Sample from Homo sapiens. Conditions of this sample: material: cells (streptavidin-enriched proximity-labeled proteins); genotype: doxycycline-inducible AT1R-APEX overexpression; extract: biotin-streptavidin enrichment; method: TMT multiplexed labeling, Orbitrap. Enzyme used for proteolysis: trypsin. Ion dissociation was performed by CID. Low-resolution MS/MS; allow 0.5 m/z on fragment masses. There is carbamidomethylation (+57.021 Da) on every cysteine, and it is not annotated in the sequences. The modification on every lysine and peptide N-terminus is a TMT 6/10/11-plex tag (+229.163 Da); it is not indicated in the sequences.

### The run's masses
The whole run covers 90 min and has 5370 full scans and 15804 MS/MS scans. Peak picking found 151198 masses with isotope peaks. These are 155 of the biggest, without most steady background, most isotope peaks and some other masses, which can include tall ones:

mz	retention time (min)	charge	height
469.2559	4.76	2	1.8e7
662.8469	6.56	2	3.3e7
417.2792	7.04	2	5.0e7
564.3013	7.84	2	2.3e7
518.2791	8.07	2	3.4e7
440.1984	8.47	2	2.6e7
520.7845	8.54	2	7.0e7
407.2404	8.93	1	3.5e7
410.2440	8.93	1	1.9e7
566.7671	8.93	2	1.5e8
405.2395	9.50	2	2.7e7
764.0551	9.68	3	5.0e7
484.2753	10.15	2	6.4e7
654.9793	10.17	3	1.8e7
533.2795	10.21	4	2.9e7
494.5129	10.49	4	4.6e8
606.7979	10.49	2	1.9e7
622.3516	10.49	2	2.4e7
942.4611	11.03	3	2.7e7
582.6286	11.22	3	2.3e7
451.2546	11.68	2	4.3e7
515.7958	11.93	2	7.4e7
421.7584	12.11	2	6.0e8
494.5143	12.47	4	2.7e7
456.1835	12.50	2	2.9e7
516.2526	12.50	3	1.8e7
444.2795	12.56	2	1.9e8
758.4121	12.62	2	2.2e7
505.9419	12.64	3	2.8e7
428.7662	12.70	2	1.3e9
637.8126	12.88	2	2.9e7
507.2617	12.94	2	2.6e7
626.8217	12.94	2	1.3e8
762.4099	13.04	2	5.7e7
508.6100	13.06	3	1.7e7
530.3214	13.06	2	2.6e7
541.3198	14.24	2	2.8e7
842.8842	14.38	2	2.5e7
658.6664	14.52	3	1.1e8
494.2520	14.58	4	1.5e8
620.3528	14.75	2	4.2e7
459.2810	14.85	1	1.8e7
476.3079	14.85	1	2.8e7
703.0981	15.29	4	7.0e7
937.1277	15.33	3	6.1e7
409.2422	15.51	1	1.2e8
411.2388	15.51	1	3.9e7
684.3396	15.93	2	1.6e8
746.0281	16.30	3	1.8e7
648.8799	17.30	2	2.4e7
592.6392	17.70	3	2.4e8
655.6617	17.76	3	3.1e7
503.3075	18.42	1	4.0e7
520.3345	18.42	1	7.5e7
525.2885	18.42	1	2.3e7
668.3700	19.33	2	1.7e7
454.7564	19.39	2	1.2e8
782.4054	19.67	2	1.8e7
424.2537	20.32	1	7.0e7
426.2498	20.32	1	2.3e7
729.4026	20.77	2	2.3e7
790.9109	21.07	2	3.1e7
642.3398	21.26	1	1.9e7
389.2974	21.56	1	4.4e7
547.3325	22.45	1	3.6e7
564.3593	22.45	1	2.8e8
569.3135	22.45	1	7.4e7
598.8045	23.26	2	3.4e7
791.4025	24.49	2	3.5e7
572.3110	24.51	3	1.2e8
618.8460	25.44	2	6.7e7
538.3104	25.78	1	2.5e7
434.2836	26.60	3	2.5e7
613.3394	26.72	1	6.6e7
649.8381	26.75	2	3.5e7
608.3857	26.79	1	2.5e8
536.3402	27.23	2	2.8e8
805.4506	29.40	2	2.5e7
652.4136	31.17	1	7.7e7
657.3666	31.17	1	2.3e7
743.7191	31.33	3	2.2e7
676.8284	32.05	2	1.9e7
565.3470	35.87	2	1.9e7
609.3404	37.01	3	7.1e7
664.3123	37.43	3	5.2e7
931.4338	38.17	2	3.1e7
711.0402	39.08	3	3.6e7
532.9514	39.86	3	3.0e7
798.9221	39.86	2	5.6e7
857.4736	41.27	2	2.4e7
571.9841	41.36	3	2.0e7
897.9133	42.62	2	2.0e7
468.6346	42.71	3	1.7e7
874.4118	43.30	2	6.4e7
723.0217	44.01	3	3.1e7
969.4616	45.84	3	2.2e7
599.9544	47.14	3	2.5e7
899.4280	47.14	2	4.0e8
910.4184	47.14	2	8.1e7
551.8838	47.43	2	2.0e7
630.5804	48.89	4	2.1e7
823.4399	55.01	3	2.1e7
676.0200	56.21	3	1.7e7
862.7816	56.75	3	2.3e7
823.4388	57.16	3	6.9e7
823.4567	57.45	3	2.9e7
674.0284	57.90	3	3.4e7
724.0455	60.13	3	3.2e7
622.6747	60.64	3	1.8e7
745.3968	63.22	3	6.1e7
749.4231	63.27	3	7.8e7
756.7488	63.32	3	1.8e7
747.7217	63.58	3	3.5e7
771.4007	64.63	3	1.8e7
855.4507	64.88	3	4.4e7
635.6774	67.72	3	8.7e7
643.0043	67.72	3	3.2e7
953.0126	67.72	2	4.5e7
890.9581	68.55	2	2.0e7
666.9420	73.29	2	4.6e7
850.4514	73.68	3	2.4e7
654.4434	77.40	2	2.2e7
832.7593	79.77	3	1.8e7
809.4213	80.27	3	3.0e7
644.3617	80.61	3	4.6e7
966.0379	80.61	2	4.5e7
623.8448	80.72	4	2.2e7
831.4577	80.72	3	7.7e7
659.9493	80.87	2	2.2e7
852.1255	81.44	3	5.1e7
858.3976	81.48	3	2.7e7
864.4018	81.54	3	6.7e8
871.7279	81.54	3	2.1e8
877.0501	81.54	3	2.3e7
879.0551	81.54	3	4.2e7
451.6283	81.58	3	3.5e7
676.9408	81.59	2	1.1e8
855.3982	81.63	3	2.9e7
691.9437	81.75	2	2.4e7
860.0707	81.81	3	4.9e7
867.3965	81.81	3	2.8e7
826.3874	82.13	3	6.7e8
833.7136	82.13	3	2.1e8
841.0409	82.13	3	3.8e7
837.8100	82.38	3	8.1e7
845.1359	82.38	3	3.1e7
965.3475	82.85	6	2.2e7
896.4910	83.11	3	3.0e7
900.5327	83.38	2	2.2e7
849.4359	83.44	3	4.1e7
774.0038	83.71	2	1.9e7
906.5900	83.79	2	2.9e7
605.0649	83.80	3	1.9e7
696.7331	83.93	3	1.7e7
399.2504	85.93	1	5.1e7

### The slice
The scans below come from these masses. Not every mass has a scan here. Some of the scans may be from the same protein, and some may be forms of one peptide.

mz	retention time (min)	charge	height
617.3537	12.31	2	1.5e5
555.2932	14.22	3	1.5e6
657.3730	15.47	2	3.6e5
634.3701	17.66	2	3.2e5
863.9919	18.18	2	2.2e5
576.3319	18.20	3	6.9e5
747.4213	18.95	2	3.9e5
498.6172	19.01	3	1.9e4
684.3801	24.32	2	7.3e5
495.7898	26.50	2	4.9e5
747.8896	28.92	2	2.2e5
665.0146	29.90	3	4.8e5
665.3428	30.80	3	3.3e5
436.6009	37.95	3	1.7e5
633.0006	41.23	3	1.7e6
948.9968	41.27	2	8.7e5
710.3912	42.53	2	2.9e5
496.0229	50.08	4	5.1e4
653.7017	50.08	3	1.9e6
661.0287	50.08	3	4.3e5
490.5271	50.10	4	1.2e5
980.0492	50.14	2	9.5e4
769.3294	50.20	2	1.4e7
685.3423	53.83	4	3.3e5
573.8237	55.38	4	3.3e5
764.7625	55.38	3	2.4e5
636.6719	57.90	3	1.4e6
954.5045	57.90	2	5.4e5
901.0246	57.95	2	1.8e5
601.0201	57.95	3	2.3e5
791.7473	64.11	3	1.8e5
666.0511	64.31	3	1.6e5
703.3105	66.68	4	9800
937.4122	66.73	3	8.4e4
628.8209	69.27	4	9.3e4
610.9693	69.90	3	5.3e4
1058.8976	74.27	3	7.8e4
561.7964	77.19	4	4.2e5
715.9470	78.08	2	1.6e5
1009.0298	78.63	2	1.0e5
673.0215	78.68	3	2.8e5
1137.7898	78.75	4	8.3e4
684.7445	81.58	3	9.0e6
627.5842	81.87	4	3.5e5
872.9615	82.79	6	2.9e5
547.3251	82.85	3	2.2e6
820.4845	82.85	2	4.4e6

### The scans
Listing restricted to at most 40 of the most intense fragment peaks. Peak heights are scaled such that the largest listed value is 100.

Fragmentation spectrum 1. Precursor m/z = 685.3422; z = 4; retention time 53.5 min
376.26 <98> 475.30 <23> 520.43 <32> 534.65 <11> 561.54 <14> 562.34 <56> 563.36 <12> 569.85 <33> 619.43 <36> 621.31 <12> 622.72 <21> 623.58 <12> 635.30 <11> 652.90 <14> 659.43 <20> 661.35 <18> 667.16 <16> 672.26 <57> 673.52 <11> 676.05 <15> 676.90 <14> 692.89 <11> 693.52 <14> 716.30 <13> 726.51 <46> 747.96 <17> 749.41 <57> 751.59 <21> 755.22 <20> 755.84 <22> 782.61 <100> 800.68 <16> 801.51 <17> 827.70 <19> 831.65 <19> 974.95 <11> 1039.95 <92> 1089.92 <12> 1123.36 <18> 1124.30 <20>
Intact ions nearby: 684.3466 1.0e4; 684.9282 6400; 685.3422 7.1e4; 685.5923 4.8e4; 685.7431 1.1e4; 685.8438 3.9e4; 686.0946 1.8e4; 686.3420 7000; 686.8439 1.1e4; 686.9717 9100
Matched peaks: no ion series assigned
Peptide: unidentified

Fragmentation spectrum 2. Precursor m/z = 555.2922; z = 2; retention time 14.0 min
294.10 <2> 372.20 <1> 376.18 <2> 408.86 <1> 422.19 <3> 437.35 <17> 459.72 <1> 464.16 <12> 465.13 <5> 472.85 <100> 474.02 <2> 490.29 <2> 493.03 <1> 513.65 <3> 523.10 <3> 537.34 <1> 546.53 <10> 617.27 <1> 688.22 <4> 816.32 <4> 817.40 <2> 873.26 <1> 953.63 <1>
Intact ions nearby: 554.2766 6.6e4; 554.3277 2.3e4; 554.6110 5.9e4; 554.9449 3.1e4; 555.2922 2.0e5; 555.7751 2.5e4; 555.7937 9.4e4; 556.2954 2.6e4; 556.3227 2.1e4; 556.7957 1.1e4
Matched peaks: 294.10 = y3+ | 422.19 = y4+ | 546.53 = prec-H2O++ | 617.27 = b5+ | 688.22 = b6+ | 816.32 = b7+ | 817.40 = b7+ isotope
Peptide: AASSAAQGAF (high)

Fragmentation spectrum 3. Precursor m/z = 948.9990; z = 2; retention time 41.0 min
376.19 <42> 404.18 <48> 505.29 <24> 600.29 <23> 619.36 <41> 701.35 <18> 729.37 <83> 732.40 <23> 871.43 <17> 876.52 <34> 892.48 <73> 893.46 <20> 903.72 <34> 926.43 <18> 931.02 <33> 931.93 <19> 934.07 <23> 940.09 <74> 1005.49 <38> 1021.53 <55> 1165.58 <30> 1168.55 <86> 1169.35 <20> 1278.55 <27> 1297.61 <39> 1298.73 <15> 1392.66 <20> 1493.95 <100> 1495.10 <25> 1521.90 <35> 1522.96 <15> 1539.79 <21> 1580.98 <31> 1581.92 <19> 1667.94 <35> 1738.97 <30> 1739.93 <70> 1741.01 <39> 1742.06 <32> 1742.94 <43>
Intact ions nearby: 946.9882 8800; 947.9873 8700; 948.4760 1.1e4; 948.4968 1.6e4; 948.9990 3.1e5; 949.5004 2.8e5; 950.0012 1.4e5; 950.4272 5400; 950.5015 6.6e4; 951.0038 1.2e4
Matched peaks: 376.19 = y1+ or a2+ | 404.18 = b2+ | 505.29 = y2+ | 600.29 = b4+ | 619.36 = y3+ | 701.35 = a5+ | 729.37 = b5+ | 732.40 = y4+ | 876.52 = b6+ | 892.48 = y5+ | 893.46 = y5+ isotope | 940.09 = prec-H2O++ | 1005.49 = b7+ | 1021.53 = y6+ | 1165.58 = b8+ | 1168.55 = y7+ | 1278.55 = b9+ | 1297.61 = y8+ | 1298.73 = y8+ isotope | 1392.66 = b10+ | 1493.95 = y10+ | 1495.10 = y10+ isotope | 1580.98 = y11+ | 1581.92 = y11+ isotope
Peptide: SSPVEFECINEK (very high)

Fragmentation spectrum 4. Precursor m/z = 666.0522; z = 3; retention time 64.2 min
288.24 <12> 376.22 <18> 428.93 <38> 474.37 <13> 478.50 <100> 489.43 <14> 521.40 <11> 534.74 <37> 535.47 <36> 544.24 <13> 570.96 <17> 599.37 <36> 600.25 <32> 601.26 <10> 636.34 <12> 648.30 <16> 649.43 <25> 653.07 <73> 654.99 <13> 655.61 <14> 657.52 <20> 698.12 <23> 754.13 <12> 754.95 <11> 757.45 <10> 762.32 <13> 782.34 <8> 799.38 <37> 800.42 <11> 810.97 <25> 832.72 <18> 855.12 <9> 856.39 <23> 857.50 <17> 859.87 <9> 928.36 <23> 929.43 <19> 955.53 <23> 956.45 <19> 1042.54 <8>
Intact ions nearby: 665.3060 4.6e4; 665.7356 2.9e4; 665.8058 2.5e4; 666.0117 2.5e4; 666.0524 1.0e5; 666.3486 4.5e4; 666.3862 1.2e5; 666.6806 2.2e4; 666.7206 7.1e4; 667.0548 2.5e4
Matched peaks: 288.24 = y2+ | 428.93 = b7++ | 474.37 = y4+ | 478.50 = b8++ | 521.40 = y9++ | 534.74 = b9++ | 570.96 = y10++ | 599.37 = b10++ | 654.99 = b11-H2O++ | 757.45 = b6+ | 762.32 = b13++ | 799.38 = y7+ | 800.42 = y7+ isotope | 855.12 = b15++ | 856.39 = b7+ | 928.36 = y8+ | 955.53 = b8+
Peptide: VSVNGAVVLEEPVGELR (very high)

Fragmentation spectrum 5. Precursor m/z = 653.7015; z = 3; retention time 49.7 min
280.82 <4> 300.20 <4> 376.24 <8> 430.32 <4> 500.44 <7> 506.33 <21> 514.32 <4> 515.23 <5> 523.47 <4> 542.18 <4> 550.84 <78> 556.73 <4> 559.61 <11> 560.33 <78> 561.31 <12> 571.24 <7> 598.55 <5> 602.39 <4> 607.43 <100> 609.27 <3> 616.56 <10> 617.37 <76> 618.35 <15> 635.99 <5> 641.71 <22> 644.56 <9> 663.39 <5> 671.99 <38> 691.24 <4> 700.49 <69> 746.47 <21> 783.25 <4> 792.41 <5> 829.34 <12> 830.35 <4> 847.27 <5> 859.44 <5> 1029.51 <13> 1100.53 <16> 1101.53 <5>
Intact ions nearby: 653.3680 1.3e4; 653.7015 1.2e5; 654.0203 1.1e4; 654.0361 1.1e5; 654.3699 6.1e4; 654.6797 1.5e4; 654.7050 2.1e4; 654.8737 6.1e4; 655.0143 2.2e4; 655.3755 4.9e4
Matched peaks: 280.82 = y3++ | 376.24 = y1+ | 430.32 = y6++ | 506.33 = b9-H2O++ | 515.23 = b9++ | 550.84 = b10++ | 560.33 = y3+ | 561.31 = y3+ isotope | 602.39 = b4+ | 607.43 = b11++ | 617.37 = y4+ | 618.35 = y4+ isotope | 671.99 = b12++ | 700.49 = b13++ | 746.47 = y5+ | 792.41 = b15++ | 829.34 = b7+ | 830.35 = b7+ isotope | 859.44 = y6+ | 1029.51 = b9+ | 1100.53 = b10+ | 1101.53 = b10+ isotope
Peptide: DAGEGGLSLAIEGPSK (very high)

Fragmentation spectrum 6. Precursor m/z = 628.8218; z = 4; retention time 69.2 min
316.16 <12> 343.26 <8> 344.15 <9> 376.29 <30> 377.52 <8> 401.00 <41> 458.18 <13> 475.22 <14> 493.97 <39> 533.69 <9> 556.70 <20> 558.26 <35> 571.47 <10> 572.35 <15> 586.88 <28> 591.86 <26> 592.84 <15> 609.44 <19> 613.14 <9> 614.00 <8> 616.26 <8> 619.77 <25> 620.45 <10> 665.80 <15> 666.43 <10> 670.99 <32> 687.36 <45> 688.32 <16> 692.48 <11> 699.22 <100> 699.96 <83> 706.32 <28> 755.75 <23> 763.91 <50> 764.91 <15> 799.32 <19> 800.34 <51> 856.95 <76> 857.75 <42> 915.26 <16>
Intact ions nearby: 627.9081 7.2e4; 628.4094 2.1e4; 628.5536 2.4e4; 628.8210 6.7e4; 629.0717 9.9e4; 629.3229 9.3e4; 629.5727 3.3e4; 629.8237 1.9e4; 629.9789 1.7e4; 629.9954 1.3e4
Matched peaks: 591.86 = y10++ | 609.44 = y17+++ | 616.26 = b4+ | 665.80 = b12++ | 670.99 = y12++ | 687.36 = b5+ | 688.32 = b5+ isotope | 692.48 = b13-H2O++ | 699.22 = y13++ | 763.91 = y14++ | 799.32 = y15++ | 800.34 = b6+ | 856.95 = y16++ | 915.26 = b7+
Peptide: EAADAIDAEGASAPLM(ox)ELLHSR (high)

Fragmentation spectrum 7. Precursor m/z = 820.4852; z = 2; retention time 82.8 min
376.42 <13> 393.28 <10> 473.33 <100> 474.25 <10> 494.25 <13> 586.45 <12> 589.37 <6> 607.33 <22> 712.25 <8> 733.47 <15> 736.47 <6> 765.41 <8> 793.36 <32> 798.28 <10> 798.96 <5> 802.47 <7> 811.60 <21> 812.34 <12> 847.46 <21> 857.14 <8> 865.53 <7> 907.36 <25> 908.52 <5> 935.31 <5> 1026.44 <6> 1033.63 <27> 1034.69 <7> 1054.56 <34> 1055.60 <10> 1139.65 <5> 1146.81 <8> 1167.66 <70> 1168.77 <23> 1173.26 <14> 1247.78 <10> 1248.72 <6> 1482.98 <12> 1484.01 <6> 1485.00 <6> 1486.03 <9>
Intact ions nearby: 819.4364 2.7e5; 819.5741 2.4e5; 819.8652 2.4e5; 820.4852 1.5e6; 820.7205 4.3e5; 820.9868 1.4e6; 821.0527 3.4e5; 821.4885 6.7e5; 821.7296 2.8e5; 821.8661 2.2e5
Matched peaks: 376.42 = y1+ | 393.28 = b1+ | 473.33 = y2+ | 474.25 = y2+ isotope | 494.25 = b2+ | 586.45 = y3+ | 589.37 = b3-H2O+ | 607.33 = b3+ | 733.47 = y4+ | 765.41 = a4+ | 793.36 = b4+ | 811.60 = prec-H2O++ | 847.46 = y5+ | 907.36 = b5+ | 908.52 = b5+ isotope | 1033.63 = y6+ | 1034.69 = y6+ isotope | 1054.56 = b6+ | 1055.60 = b6+ isotope | 1139.65 = a7+ | 1146.81 = y7+ | 1167.66 = b7+ | 1168.77 = b7+ isotope | 1247.78 = y8+ | 1248.72 = y8+ isotope
Peptide: YTLWNFLPK (very high)

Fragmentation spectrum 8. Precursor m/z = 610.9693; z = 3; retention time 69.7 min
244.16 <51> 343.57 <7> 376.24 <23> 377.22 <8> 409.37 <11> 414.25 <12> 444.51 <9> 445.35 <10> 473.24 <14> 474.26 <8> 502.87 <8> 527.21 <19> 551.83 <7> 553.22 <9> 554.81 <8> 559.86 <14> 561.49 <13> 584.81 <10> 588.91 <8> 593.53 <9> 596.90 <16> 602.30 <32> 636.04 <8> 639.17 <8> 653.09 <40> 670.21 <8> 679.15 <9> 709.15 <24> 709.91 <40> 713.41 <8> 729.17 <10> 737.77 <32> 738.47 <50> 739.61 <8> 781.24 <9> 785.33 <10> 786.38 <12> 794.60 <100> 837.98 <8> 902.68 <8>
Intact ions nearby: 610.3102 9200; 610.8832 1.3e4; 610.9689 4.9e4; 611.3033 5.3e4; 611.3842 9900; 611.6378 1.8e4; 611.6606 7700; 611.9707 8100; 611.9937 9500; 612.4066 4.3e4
Matched peaks: 244.16 = y2+ | 414.25 = y4+ | 527.21 = y5+ | 559.86 = b8++ | 561.49 = b3+ | 653.09 = b9++ | 713.41 = y6+ | 737.77 = b11++ | 794.60 = b12++
Peptide: EAMQQADDWLGIPQ (high)

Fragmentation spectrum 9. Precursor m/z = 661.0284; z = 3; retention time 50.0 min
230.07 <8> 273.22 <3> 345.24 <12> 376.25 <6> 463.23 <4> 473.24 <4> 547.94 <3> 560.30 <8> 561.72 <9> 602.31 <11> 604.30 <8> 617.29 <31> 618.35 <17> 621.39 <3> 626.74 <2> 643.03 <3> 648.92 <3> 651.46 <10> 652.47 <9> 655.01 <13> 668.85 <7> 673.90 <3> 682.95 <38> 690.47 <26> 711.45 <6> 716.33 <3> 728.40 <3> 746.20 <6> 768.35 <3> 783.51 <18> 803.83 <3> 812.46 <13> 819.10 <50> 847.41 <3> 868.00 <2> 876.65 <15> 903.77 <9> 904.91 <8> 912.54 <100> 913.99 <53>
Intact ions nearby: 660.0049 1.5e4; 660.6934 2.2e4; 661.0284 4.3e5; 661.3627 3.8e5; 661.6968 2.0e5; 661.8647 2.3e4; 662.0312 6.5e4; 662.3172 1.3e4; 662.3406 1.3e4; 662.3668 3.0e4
Relative to scan 5, this peptide measures about 21.98 Da heavier. The peaks in common include that scan's b4+, y1+, y3+ and y4+. Shifted by that mass, divided by the ion's charge: scan 5's b12++ to 682.95, b13++ to 711.45, y5+ to 768.35.
Matched peaks: 345.24 = b1+ | 376.25 = y1+ | 463.23 = y2+ | 473.24 = b3+ | 560.30 = y3+ | 602.31 = b4+ | 617.29 = y4+ | 618.35 = y4+ isotope | 655.01 = prec-H2O+++ | 673.90 = b12-H2O++ | 682.95 = b12++ | 690.47 = y12++ | 711.45 = b13++ | 716.33 = b6+ | 768.35 = y5+ | 783.51 = y14++ | 819.10 = y15++
Peptide: DAGEGGLSLAIEGPSK plus a sodium ion in place of a proton (+21.982 Da), site not determined (high)

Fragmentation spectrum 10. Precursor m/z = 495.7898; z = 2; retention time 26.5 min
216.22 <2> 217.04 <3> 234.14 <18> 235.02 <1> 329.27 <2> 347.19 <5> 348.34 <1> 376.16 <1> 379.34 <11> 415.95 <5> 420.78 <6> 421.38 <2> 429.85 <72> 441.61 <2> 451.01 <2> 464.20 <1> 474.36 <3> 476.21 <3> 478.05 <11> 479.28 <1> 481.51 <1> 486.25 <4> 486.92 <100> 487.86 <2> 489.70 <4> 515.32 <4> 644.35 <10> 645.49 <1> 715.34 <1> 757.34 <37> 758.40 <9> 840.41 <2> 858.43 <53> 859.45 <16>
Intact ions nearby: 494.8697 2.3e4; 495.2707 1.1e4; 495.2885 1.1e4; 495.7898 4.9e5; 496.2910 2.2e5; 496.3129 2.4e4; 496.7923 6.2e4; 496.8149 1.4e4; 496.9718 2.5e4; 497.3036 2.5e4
Matched peaks: 217.04 = y2-NH3+ | 234.14 = y2+ | 347.19 = y3+ | 476.21 = y4+ | 486.92 = prec-H2O++ | 515.32 = b3+ | 644.35 = b4+ | 645.49 = b4+ isotope | 757.34 = b5+ | 758.40 = b5+ isotope | 840.41 = b6-H2O+ | 858.43 = b6+ | 859.45 = b6+ isotope
Peptide: VSVELTN (very high)

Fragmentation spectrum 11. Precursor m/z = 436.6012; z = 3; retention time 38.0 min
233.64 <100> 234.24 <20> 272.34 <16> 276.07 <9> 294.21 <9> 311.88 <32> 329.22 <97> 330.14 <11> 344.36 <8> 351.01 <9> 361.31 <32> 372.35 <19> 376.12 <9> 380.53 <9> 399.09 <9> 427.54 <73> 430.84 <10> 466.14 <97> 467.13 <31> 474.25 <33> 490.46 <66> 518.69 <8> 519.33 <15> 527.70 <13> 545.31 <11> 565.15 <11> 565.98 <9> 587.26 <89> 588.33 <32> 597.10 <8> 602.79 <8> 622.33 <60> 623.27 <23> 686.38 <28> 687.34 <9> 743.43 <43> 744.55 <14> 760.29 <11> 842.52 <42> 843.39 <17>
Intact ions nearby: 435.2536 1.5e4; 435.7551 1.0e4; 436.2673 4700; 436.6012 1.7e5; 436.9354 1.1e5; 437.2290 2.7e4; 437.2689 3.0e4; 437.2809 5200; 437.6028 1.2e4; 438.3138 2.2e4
Matched peaks: 233.64 = y4++ | 272.34 = y2+ | 311.88 = y6++ | 329.22 = y3+ | 361.31 = y7++ or b1+ | 372.35 = b5++ | 430.84 = prec-H2O+++ | 466.14 = y4+ | 467.13 = y4+ isotope | 474.25 = b2+ or y9++ | 490.46 = b7++ | 518.69 = b8++ | 565.15 = y5+ | 587.26 = b3+ | 588.33 = b3+ isotope | 622.33 = y6+ | 623.27 = y6+ isotope | 686.38 = b4+ | 687.34 = b4+ isotope | 743.43 = b5+ | 744.55 = b5+ isotope | 842.52 = b6+ | 843.39 = b6+ isotope
Peptide: MLLVGVHGPR (very high)

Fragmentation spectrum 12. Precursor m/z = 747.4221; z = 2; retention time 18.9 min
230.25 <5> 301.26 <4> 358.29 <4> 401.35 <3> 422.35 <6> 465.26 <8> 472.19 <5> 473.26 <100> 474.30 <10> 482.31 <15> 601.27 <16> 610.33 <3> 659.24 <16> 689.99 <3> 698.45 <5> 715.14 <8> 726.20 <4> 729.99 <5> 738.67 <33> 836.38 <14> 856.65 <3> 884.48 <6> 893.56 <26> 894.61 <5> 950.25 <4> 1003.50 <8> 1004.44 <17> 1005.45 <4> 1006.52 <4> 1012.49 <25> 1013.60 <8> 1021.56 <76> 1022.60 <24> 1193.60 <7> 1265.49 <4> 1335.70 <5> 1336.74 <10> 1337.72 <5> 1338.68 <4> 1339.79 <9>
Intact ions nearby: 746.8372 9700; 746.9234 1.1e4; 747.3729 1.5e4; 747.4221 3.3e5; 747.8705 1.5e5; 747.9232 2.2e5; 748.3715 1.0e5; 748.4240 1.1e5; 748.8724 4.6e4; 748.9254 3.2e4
Matched peaks: 301.26 = b1+ | 358.29 = b2+ | 465.26 = y4-NH3+ | 473.26 = b3+ | 474.30 = b3+ isotope | 482.31 = y4+ | 601.27 = b4+ | 610.33 = y5+ | 698.45 = b5+ | 738.67 = prec-H2O++ | 884.48 = b7+ | 893.56 = y8+ | 894.61 = y8+ isotope | 1003.50 = y9-H2O+ | 1012.49 = b8+ | 1013.60 = b8+ isotope | 1021.56 = y9+ | 1022.60 = y9+ isotope | 1193.60 = y11+
Peptide: AGDQPSVQPPLR (very high)

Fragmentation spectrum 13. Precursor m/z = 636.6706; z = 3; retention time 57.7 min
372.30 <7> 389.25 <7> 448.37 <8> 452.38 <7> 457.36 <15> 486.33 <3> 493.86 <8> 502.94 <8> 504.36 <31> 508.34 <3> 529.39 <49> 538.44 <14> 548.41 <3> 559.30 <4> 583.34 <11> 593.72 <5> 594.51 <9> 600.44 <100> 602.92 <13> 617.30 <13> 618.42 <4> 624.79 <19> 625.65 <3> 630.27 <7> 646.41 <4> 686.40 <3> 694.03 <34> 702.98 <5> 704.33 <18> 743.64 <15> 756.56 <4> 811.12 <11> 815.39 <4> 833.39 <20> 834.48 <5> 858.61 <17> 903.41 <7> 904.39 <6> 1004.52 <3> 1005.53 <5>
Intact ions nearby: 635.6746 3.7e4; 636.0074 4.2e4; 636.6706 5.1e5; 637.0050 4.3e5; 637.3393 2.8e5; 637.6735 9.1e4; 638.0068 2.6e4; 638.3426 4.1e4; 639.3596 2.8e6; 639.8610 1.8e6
Matched peaks: 389.25 = y3+ | 493.86 = b7-H2O++ | 504.36 = y4+ | 529.39 = b8-H2O++ | 538.44 = b8++ | 559.30 = b3+ | 583.34 = y10++ | 593.72 = b9-H2O++ | 602.92 = b9++ | 617.30 = y5+ | 618.42 = y5+ isotope | 630.27 = b4+ | 646.41 = b10++ | 686.40 = y6-H2O+ | 694.03 = b11-H2O++ | 702.98 = b11++ | 704.33 = y6+ | 811.12 = b13++ | 815.39 = y7-H2O+ | 833.39 = y7+ | 834.48 = y7+ isotope | 858.61 = b14-H2O++ | 903.41 = b6+ | 1004.52 = b7+ | 1005.53 = y9+
Peptide: DTIALCTAESIDTLR (very high)

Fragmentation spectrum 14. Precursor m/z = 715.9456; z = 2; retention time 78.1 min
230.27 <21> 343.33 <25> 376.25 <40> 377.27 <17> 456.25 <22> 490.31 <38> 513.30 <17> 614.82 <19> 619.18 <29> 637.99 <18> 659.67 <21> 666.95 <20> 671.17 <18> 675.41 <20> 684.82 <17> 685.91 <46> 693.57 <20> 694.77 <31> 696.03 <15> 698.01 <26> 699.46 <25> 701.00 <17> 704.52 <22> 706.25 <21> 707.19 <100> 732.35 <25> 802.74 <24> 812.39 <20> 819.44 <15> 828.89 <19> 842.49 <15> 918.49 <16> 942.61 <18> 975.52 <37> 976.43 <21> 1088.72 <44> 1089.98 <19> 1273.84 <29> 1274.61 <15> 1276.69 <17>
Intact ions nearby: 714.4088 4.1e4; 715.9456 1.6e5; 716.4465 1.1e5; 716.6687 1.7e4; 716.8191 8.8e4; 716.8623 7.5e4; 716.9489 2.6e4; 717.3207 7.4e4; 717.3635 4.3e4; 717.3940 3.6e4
Matched peaks: 343.33 = b1+ | 376.25 = y1+ | 456.25 = b2+ | 490.31 = y2+ | 513.30 = b3+ | 619.18 = y3+ | 699.46 = b4+ | 707.19 = prec-H2O++ | 732.35 = y4+ | 812.39 = b5+ | 918.49 = y5+ | 975.52 = y6+ | 976.43 = y6+ isotope | 1088.72 = y7+
Peptide: LLGWIQ(deam)NK (high); alternatively LLGWIQN(deam)K (very low)
The doubt is over which residue is modified.

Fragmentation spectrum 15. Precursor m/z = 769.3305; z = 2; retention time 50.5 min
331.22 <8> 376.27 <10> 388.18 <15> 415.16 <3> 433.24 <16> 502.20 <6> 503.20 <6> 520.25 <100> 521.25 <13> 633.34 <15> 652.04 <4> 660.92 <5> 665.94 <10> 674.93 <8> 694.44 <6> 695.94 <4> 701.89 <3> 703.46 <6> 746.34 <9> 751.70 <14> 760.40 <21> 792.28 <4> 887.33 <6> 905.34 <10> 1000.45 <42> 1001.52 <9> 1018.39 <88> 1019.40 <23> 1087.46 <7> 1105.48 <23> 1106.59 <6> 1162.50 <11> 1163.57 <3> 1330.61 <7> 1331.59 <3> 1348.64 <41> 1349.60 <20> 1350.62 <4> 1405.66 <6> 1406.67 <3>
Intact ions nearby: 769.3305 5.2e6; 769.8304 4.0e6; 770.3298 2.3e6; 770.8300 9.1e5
Matched peaks: no ion series assigned
Peptide: unidentified

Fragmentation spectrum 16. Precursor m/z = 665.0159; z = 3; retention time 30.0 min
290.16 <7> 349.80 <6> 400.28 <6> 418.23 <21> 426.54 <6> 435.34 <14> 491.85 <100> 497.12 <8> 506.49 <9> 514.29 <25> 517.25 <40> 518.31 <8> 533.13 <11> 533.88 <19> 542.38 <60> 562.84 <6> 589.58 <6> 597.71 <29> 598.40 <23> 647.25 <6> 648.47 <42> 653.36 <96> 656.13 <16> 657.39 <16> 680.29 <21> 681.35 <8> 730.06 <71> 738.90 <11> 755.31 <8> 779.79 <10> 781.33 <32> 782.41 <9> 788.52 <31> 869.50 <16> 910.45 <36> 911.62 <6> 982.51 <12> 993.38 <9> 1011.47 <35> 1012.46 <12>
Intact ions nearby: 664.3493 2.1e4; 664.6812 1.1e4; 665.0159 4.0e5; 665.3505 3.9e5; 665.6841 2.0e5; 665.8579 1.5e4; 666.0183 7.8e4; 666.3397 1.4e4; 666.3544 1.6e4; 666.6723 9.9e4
Matched peaks: 290.16 = y2+ | 349.80 = b5++ | 400.28 = b2+ | 418.23 = y3+ | 435.34 = b7++ | 491.85 = b8++ | 506.49 = y8++ | 514.29 = b3+ | 517.25 = y4+ | 518.31 = y4+ isotope | 542.38 = b9++ | 562.84 = y9++ | 597.71 = b10-H2O++ | 648.47 = y11++ | 657.39 = b11++ | 680.29 = y5+ | 730.06 = b12-H2O++ | 738.90 = b12++ | 755.31 = b6+ | 781.33 = y6+ | 782.41 = y6+ isotope | 788.52 = b13++ | 869.50 = b7+ | 910.45 = y7+ | 911.62 = y7+ isotope | 982.51 = b8+ | 1011.47 = y8+ | 1012.46 = y8+ isotope
Peptide: VANPSGNLTETYVQDR (very high)

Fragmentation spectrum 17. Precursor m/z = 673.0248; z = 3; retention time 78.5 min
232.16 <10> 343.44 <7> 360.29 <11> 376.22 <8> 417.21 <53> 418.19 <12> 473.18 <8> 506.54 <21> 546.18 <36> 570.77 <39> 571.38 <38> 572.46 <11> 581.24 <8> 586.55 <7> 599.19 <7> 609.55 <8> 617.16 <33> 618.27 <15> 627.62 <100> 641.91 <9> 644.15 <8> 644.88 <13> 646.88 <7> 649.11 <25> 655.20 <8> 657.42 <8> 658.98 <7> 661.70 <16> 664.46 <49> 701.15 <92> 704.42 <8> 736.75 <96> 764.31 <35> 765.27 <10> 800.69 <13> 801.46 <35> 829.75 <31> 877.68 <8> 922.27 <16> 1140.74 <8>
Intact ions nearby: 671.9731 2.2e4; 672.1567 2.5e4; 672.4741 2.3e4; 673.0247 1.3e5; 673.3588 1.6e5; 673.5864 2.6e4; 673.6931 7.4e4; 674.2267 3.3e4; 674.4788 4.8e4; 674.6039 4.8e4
Matched peaks: 232.16 = y2+ | 343.44 = b1+ | 360.29 = y3+ | 417.21 = y4+ | 418.19 = y4+ isotope | 506.54 = b7++ | 546.18 = y5+ | 570.77 = b8++ | 599.19 = y6-H2O+ | 617.16 = y6+ | 618.27 = y6+ isotope | 627.62 = b9++ | 664.46 = b4-H2O+ | 701.15 = b10++ | 736.75 = b11++ | 764.31 = y7+ | 765.27 = y7+ isotope | 800.69 = b12++ | 829.75 = b13++ | 922.27 = b15++ | 1140.74 = b8+
Peptide: IPELEEAELFAEGQGR (very high)

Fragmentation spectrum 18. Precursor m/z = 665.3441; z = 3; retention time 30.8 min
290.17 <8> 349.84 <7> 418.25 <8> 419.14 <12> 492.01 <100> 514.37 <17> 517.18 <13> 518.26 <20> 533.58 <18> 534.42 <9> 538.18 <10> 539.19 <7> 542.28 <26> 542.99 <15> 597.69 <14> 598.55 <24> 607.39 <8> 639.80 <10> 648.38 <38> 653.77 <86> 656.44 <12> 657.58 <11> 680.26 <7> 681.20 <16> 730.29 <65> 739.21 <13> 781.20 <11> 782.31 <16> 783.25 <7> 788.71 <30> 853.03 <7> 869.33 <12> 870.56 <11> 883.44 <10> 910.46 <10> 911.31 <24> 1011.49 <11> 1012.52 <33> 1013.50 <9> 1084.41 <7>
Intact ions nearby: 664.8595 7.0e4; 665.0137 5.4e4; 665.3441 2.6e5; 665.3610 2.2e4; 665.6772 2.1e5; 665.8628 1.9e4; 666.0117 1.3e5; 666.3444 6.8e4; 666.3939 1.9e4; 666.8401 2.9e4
Against scan 16, this peptide measures about 0.98 Da heavier. The peaks in common include that scan's b3+, b5++, b7+, b8++, b9++, b12++, b13++ and y2+.
Matched peaks: 290.17 = y2+ | 349.84 = b5++ | 419.14 = y3+ | 492.01 = b8++ | 514.37 = b3+ | 518.26 = y4+ | 542.28 = b9++ | 639.80 = y11-H2O++ | 648.38 = b11-H2O++ or y11++ | 680.26 = b5-H2O+ | 681.20 = y5+ | 739.21 = b12++ | 782.31 = y6+ | 783.25 = y6+ isotope | 788.71 = b13++ | 853.03 = b14++ | 869.33 = b7+ | 910.46 = b15++ | 911.31 = y7+ | 1012.52 = y8+ | 1013.50 = y8+ isotope
Peptide: VANPSGNLTETYVQ(deam)DR (moderate); alternatively VANPSGN(deam)LTETYVQDR (very low)
The doubt is over which residue is modified.

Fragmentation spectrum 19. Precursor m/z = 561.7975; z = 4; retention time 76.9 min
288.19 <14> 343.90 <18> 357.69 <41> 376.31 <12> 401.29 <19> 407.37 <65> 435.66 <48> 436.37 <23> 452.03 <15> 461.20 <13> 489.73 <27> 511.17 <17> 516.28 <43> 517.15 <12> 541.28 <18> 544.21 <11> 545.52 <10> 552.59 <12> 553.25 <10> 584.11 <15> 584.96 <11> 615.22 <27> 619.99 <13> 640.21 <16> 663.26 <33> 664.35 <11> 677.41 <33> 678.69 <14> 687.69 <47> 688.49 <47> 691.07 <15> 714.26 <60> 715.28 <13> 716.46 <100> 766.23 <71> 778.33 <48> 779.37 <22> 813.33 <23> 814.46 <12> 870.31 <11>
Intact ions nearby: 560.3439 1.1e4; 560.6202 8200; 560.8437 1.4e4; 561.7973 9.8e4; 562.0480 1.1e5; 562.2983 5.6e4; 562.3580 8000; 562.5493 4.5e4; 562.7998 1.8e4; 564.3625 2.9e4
Matched peaks: 288.19 = y2+ | 401.29 = y3+ | 461.20 = b2+ | 516.28 = y4+ | 517.15 = y4+ isotope | 615.22 = b4+ | 619.99 = b11++ | 663.26 = y5+ | 664.35 = y5+ isotope | 677.41 = b12++ | 687.69 = y12++ | 714.26 = b5+ | 715.28 = b5+ isotope | 716.46 = y13++ | 766.23 = y14++ | 778.33 = y6+ | 779.37 = y6+ isotope | 813.33 = b6+ | 814.46 = b6+ isotope | 870.31 = b7+
Peptide: CAPGVVGPAEADIDFDIIR (very high)

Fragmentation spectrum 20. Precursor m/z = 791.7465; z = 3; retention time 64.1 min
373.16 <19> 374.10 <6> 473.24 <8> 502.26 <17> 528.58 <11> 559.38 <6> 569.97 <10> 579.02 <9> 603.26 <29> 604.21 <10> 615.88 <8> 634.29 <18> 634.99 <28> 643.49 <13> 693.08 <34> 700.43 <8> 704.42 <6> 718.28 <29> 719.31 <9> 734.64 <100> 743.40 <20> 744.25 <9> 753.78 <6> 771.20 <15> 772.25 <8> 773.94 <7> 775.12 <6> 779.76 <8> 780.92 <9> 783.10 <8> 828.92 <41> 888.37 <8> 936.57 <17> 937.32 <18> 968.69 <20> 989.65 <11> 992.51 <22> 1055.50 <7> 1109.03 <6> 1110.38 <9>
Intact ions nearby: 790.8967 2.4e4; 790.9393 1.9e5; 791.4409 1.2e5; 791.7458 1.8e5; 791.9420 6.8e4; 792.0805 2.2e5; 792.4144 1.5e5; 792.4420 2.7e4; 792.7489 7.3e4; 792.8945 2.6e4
Matched peaks: 373.16 = y3+ | 374.10 = y3+ isotope | 502.26 = y4+ | 579.02 = b9++ | 603.26 = y5+ | 604.21 = y5+ isotope | 634.29 = b10-H2O++ | 643.49 = b10++ | 693.08 = b11++ | 700.43 = y6-H2O+ | 718.28 = y6+ | 719.31 = y6+ isotope | 734.64 = b12-H2O++ | 828.92 = b14++ | 888.37 = y8+ | 936.57 = b16++ | 1055.50 = b8+
Peptide: WAESPAALTEVTVADTEPTR (high)

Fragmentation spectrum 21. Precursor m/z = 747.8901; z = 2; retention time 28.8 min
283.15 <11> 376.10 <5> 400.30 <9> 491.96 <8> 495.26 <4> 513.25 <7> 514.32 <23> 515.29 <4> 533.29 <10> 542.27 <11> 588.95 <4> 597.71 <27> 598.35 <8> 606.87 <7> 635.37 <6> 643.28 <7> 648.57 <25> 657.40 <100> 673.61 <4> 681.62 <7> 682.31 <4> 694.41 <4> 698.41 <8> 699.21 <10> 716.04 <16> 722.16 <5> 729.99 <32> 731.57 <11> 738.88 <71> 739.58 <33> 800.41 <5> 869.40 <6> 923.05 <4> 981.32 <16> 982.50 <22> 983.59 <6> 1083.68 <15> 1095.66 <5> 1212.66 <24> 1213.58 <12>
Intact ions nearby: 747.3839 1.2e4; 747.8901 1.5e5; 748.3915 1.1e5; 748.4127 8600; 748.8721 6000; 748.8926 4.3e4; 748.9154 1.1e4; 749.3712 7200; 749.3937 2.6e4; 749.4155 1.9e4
Against scan 16, this peptide measures about 498.26 Da lighter. The peaks in common include scan 16's b2+, b3+, b7+ and b8+. Moved by the same mass: scan 16's y6+ to 283.15 (y2+ here), y8+ to 513.25 (y4+ here).
Matched peaks: 283.15 = y2+ | 400.30 = b2+ | 495.26 = y4-H2O+ | 513.25 = y4+ | 514.32 = b3+ | 515.29 = b3+ isotope | 698.41 = b5+ | 738.88 = prec-H2O++ | 869.40 = b7+ | 981.32 = y9+ | 982.50 = b8+ | 983.59 = b8+ isotope | 1083.68 = b9+ | 1212.66 = b10+ | 1213.58 = b10+ isotope
Peptide: VANPSGNLTETY (very high)

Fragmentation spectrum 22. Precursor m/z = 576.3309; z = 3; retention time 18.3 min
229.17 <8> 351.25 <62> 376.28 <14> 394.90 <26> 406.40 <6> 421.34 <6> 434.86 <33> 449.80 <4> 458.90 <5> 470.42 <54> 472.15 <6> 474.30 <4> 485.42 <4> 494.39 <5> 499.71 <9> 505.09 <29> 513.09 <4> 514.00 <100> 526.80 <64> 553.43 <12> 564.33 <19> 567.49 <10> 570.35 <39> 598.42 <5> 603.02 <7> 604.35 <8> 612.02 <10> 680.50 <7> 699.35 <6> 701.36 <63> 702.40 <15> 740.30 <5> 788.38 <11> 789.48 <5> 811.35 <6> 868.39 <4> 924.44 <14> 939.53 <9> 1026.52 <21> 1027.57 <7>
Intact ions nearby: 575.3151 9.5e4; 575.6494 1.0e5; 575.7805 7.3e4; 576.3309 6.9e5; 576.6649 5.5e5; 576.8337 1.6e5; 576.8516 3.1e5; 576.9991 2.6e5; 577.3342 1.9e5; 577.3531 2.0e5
Matched peaks: 351.25 = y4++ | 376.28 = y1+ | 394.90 = y5++ | 406.40 = b7++ | 434.86 = b8++ | 449.80 = y7-H2O++ | 458.90 = y7++ | 470.42 = b9++ | 485.42 = y8-H2O++ | 494.39 = y8++ | 514.00 = b10++ | 553.43 = b11-H2O++ | 570.35 = prec-H2O+++ | 598.42 = y10-H2O++ | 604.35 = y3+ | 612.02 = b12++ | 701.36 = y4+ | 702.40 = y4+ isotope | 740.30 = b6+ | 788.38 = y5+ | 789.48 = y5+ isotope | 811.35 = b7+ | 868.39 = b8+ | 939.53 = b9+ | 1026.52 = b10+ | 1027.57 = b10+ isotope
Peptide: AAAAPEAGASPVEK (very high)

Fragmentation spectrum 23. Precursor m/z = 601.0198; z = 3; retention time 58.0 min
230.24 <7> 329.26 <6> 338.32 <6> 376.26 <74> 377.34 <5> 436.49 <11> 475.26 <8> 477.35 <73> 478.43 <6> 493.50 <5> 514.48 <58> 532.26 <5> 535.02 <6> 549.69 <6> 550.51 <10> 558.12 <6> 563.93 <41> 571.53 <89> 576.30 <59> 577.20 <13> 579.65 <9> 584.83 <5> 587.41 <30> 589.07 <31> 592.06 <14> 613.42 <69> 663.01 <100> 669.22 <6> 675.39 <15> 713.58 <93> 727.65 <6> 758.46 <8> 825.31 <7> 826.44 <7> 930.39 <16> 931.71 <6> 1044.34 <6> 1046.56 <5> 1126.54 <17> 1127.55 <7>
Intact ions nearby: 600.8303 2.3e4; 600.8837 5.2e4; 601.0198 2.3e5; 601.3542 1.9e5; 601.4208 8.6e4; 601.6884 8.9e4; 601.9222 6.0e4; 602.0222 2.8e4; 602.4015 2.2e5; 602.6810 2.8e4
Matched peaks: 338.32 = y4++ | 376.26 = y1+ | 377.34 = y1+ isotope | 436.49 = y6++ | 477.35 = y2+ | 478.43 = y2+ isotope | 514.48 = b7++ | 563.93 = b8++ | 576.30 = y3+ | 577.20 = y3+ isotope | 613.42 = b9++ | 663.01 = b10++ | 675.39 = y4+ | 713.58 = b11++ | 930.39 = b6+ | 1126.54 = b8+ | 1127.55 = b8+ isotope
Peptide: LLN(deam)DEDPVVVTK (high)

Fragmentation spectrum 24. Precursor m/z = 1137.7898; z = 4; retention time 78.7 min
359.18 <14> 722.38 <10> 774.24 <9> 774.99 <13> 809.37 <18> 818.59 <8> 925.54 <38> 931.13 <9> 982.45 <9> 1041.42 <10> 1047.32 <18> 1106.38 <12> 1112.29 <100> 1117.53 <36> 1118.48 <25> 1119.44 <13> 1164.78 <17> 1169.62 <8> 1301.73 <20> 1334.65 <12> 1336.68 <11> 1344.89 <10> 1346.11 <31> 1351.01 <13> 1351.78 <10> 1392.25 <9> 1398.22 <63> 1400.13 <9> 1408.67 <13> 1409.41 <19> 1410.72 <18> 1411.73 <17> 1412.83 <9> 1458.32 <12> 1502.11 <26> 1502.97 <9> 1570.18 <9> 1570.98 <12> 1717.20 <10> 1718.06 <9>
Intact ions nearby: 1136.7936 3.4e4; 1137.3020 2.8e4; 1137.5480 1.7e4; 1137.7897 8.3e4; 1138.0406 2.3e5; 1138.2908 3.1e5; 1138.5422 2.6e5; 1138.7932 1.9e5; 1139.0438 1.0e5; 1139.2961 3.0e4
Matched peaks: 359.18 = y3+ | 722.38 = b4+ | 982.45 = b6+ | 1117.53 = y10+ | 1118.48 = y10+ isotope | 1344.89 = y12+ or b22++ | 1351.01 = y25++ | 1410.72 = b10+ | 1411.73 = b10+ isotope | 1570.18 = y29++
Peptide: VEYTPYEEGLHSVDVTYDGSPVPSSPFQVPVTEGCDPSR and a sodium ion in place of a proton (+21.982 Da), position not fixed by the fragments (low)

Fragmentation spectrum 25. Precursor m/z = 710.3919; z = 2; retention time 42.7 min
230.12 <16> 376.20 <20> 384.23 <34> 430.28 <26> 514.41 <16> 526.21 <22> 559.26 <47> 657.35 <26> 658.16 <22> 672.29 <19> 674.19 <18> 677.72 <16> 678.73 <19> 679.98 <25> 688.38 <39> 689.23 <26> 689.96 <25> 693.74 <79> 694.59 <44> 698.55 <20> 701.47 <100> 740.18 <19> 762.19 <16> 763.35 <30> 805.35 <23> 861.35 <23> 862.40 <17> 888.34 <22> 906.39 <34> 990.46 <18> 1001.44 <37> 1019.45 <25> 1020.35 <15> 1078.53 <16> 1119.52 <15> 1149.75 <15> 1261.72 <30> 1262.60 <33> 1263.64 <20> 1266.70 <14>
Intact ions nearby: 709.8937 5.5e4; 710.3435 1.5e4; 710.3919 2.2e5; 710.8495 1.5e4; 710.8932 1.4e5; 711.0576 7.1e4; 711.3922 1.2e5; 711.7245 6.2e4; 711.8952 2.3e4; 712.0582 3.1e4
Matched peaks: 430.28 = b2+ | 514.41 = y4+ | 559.26 = b3+ | 701.47 = prec-H2O++ | 762.19 = y6+ | 805.35 = b5+ | 861.35 = y7+ | 888.34 = b6-H2O+ | 906.39 = b6+ | 990.46 = y8+ | 1001.44 = b7-H2O+ | 1019.45 = b7+ | 1020.35 = b7+ isotope | 1119.52 = y9+
Peptide: AEEVFTLPER (very high)

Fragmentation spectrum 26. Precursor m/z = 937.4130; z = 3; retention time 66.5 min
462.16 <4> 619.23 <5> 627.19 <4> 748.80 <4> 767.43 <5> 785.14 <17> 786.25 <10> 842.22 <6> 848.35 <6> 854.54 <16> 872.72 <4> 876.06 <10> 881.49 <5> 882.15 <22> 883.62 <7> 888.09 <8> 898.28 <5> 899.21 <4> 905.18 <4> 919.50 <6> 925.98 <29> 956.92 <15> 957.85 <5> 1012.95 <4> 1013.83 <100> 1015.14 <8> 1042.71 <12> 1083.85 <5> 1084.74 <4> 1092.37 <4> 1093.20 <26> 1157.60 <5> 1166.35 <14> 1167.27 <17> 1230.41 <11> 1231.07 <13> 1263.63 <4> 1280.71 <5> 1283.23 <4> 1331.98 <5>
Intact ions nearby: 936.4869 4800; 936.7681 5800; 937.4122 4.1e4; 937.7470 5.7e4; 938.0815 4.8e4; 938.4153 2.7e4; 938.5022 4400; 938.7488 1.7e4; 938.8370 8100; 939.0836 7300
Matched peaks: 462.16 = y4-H2O+ | 627.19 = y5+ | 767.43 = y7-H2O+ | 785.14 = y7+ | 786.25 = y7+ isotope | 881.49 = y8-NH3+ | 898.28 = y8+ | 956.92 = b14++ | 1013.83 = b15++ | 1166.35 = b18++ | 1230.41 = b19++ | 1263.63 = y11+ | 1280.71 = b20++
Peptide: VECYDYDNDGSHDLIGTFQTTM (high)

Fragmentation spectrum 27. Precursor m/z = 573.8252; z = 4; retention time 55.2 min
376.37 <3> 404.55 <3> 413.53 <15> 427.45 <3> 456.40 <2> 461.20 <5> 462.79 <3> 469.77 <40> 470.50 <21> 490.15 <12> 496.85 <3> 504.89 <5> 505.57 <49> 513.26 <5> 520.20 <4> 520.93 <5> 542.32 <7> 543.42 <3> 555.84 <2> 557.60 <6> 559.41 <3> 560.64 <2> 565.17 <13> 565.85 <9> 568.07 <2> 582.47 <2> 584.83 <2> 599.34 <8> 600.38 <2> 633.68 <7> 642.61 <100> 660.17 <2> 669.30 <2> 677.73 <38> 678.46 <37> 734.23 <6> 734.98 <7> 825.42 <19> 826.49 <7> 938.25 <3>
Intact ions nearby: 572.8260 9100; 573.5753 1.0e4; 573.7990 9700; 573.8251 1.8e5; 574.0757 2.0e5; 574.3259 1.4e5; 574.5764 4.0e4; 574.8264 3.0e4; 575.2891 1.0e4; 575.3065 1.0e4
Matched peaks: 376.37 = y1+ | 413.53 = b6++ | 469.77 = b7++ | 490.15 = y11+++ | 505.57 = b8++ | 513.26 = y2+ | 542.32 = b3+ | 543.42 = b3+ isotope | 599.34 = b4+ | 600.38 = b4+ isotope | 642.61 = y9++ | 677.73 = y10++ | 825.42 = b6+ | 826.49 = b6+ isotope
Peptide: LAQGPELAEDDANLLHK (very high)

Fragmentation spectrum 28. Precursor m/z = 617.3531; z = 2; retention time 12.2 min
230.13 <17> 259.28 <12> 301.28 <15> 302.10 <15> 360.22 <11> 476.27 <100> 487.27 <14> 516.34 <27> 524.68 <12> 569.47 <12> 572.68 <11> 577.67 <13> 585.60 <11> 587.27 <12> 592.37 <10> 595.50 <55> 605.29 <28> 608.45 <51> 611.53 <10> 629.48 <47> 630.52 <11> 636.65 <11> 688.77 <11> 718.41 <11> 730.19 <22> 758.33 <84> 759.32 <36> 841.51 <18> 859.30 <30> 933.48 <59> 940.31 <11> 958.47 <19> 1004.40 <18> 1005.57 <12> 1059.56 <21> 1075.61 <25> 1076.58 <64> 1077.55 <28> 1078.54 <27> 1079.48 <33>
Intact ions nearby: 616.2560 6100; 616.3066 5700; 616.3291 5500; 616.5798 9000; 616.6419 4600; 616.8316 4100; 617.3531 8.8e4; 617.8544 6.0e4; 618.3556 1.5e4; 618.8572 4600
Matched peaks: 301.28 = b1+ | 360.22 = a2+ | 476.27 = y4+ | 516.34 = b3+ | 587.27 = y5-H2O+ | 605.29 = y5+ | 608.45 = prec-H2O++ | 629.48 = b4+ | 630.52 = b4+ isotope | 718.41 = y6+ | 758.33 = b5+ | 759.32 = b5+ isotope | 841.51 = b6-H2O+ | 859.30 = b6+ | 933.48 = y8+ | 958.47 = b7+ | 1059.56 = b8+
Peptide: ASQLETVTR (very high)

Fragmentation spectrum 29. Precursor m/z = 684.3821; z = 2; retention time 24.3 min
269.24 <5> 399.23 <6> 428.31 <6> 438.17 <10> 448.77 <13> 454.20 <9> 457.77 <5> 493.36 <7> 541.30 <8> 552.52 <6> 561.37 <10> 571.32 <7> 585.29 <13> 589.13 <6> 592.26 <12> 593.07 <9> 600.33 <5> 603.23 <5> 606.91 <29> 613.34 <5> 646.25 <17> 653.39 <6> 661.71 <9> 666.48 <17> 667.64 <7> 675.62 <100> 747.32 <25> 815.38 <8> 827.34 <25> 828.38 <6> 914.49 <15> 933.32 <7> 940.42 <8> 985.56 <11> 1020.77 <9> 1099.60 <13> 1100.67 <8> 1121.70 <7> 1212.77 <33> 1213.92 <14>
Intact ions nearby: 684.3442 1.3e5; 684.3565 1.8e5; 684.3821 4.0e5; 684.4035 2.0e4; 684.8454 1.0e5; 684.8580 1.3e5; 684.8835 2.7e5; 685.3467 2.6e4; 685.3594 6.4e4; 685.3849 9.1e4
Matched peaks: 269.24 = y2+ | 448.77 = y8++ | 454.20 = y4+ | 600.33 = b3+ | 675.62 = prec-H2O++ | 815.38 = b5+ | 914.49 = b6+ | 985.56 = b7+ | 1099.60 = b8+ | 1100.67 = b8+ isotope | 1212.77 = b9+ | 1213.92 = b9+ isotope
Peptide: ELQNTVANLH (very high)

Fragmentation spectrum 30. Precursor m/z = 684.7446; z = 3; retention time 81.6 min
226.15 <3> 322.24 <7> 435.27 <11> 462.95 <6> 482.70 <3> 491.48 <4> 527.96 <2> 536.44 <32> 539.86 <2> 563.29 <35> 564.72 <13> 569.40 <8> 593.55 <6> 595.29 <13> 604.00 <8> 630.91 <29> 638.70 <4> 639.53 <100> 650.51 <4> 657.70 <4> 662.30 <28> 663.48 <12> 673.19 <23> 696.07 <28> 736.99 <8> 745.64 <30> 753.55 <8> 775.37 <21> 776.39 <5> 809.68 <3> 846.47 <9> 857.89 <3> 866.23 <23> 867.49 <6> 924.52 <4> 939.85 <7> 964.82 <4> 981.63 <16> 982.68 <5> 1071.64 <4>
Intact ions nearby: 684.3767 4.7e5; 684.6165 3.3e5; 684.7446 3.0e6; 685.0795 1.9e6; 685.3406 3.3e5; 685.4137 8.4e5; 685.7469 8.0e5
Matched peaks: 322.24 = y2+ | 435.27 = y3+ | 491.48 = b8++ | 536.44 = y9++ | 539.86 = b9++ | 563.29 = y4+ | 564.72 = y10++ | 569.40 = b3+ | 593.55 = y11++ | 595.29 = b10-H2O++ or b10-NH3++ | 604.00 = b10++ | 639.53 = b11++ | 650.51 = y12++ | 662.30 = y5+ | 663.48 = y5+ isotope | 696.07 = b12++ | 745.64 = b13++ | 753.55 = b5+ | 775.37 = y6+ | 776.39 = y6+ isotope | 809.68 = b14++ | 846.47 = y7+ | 866.23 = b15++ | 867.49 = b6+ | 924.52 = b7+ | 981.63 = b8+ | 982.68 = b8+ isotope | 1071.64 = y9+
Peptide: LIILANGGPQALVQIM(ox)R (very high)

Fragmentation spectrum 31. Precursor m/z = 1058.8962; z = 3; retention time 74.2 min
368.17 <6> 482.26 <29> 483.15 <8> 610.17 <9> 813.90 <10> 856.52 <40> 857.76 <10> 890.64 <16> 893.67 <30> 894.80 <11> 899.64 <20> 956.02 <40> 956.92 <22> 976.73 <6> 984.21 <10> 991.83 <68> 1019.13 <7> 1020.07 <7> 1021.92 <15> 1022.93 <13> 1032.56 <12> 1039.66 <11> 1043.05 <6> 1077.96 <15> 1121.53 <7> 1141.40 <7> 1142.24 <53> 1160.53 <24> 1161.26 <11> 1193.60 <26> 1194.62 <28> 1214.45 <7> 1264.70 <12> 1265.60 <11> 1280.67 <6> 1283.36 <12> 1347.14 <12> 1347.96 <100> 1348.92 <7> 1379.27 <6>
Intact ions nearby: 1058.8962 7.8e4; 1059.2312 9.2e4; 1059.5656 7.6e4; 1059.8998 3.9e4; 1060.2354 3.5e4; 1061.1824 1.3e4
Compared with scan 12, this peptide measures about 1680.84 Da heavier. Shared peaks include that scan's y4+, y5+, y8+ and y11+.
Matched peaks: 368.17 = y3-NH3+ | 482.26 = y4+ | 483.15 = y4+ isotope | 610.17 = y5+ | 813.90 = b13++ | 856.52 = b6+ | 890.64 = b15-H2O++ | 893.67 = y8+ | 894.80 = y8+ isotope | 899.64 = b15++ | 956.02 = b16++ | 991.83 = b17++ | 1039.66 = a8+ | 1077.96 = b19++ | 1160.53 = y22++ | 1193.60 = y11+ | 1264.70 = y12+ | 1265.60 = y12+ isotope | 1283.36 = b23++ | 1347.14 = b24++
Peptide: FGGEHVPNSPFQVTALAGDQPSVQPPLR (high)

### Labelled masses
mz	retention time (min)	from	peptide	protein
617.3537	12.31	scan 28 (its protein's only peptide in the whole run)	ASQLETVTR	PCNX1 (rests on one peptide)
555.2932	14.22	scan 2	AASSAAQGAF	SCAMP2
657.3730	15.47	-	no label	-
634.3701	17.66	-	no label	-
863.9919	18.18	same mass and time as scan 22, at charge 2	AAAAPEAGASPVEK	MARCKS
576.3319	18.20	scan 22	AAAAPEAGASPVEK	MARCKS
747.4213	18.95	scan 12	AGDQPSVQPPLR	FLNA
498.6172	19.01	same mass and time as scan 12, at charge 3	AGDQPSVQPPLR	FLNA
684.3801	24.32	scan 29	ELQNTVANLH	SCAMP2
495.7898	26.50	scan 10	VSVELTN	JUP
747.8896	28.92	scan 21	VANPSGNLTETY	FLNA
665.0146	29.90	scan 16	VANPSGNLTETYVQDR	FLNA
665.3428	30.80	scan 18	VANPSGNLTETYVQ(deam)DR (site uncertain)	FLNA
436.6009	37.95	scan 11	MLLVGVHGPR	FLNA
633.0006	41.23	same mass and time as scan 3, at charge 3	SSPVEFECINEK	CPNE3
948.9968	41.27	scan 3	SSPVEFECINEK	CPNE3
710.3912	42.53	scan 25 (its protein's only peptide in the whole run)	AEEVFTLPER	NHSL2 (rests on one peptide)
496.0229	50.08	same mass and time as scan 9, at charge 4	DAGEGGLSLAIEGPSK + a sodium ion in place of a proton (+21.982 Da) (site open)	FLNA
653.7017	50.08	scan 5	DAGEGGLSLAIEGPSK	FLNA
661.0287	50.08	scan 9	DAGEGGLSLAIEGPSK plus a sodium ion in place of a proton (+21.982 Da), site not determined	FLNA
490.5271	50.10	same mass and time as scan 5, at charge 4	DAGEGGLSLAIEGPSK	FLNA
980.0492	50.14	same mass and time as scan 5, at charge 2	DAGEGGLSLAIEGPSK	FLNA
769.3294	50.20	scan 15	no label	-
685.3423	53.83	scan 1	no label	-
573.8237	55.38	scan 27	LAQGPELAEDDANLLHK	WASF1
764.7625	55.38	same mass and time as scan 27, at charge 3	LAQGPELAEDDANLLHK	WASF1
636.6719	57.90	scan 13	DTIALCTAESIDTLR	ATP11C
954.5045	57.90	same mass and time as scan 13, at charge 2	DTIALCTAESIDTLR	ATP11C
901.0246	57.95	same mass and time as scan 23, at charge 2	LLN(deam)DEDPVVVTK	JUP
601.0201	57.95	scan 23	LLN(deam)DEDPVVVTK	JUP
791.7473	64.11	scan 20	WAESPAALTEVTVADTEPTR	PIEZO1
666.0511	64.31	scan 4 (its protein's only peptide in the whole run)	VSVNGAVVLEEPVGELR	PFAS (rests on one peptide)
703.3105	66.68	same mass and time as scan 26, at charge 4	VECYDYDNDGSHDLIGTFQTTM	CPNE3
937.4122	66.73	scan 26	VECYDYDNDGSHDLIGTFQTTM	CPNE3
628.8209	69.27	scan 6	EAADAIDAEGASAPLM(ox)ELLHSR	JUP
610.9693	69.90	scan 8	EAMQQADDWLGIPQ	FLNA
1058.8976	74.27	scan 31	FGGEHVPNSPFQVTALAGDQPSVQPPLR	FLNA
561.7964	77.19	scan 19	CAPGVVGPAEADIDFDIIR	FLNA
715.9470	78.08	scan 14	LLGWIQ(deam)NK (site uncertain)	FLNA (or a close relative)
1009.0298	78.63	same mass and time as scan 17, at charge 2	IPELEEAELFAEGQGR	PIEZO1
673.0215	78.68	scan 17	IPELEEAELFAEGQGR	PIEZO1
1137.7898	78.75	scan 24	VEYTPYEEGLHSVDVTYDGSPVPSSPFQVPVTEGCDPSR plus a sodium ion in place of a proton (+21.982 Da), site not determined (only a guess)	FLNA, if the peptide is right
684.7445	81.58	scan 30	LIILANGGPQALVQIM(ox)R	JUP
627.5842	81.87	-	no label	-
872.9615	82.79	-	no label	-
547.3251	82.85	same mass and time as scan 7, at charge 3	YTLWNFLPK	ATP11C
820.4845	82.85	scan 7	YTLWNFLPK	ATP11C

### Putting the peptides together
- Scans 2 and 29: 2 peptides of Secretory carrier-associated membrane protein 2 (SCAMP2, O15127). These scans cover residues 105-114 and 317-326 of its 329 residues.
- Scans 3 and 26: 2 peptides of Copine-3 (CPNE3, O75131). These scans cover residues 212-233 and 242-253 of its 537 residues.
- Scans 5, 8, 9, 11, 12, 14, 16, 18, 19, 21 and 31: 9 peptides of Filamin-A (FLNA, P21333). These scans cover residues 172-179, 227-240, 810-828, 1297-1312, 1726-1753, 1892-1907 and 2589-2598 of its 2647 residues. 1 of the peptides could also come from a close relative. Scan 24 may belong here too.
- Scans 6, 10, 23 and 30: 4 peptides of Junction plakoglobin (JUP, P14923). These scans cover residues 150-161, 304-320, 616-637 and 664-670 of its 745 residues.
- Scans 7 and 13: 2 peptides of Phospholipid-transporting ATPase IG (ATP11C, Q8NB49). These scans cover residues 53-61 and 195-209 of its 1132 residues.
- Scans 17 and 20: 2 peptides of Piezo-type mechanosensitive ion channel component 1 (PIEZO1, Q92508). These scans cover residues 541-560 and 1656-1671 of its 2521 residues.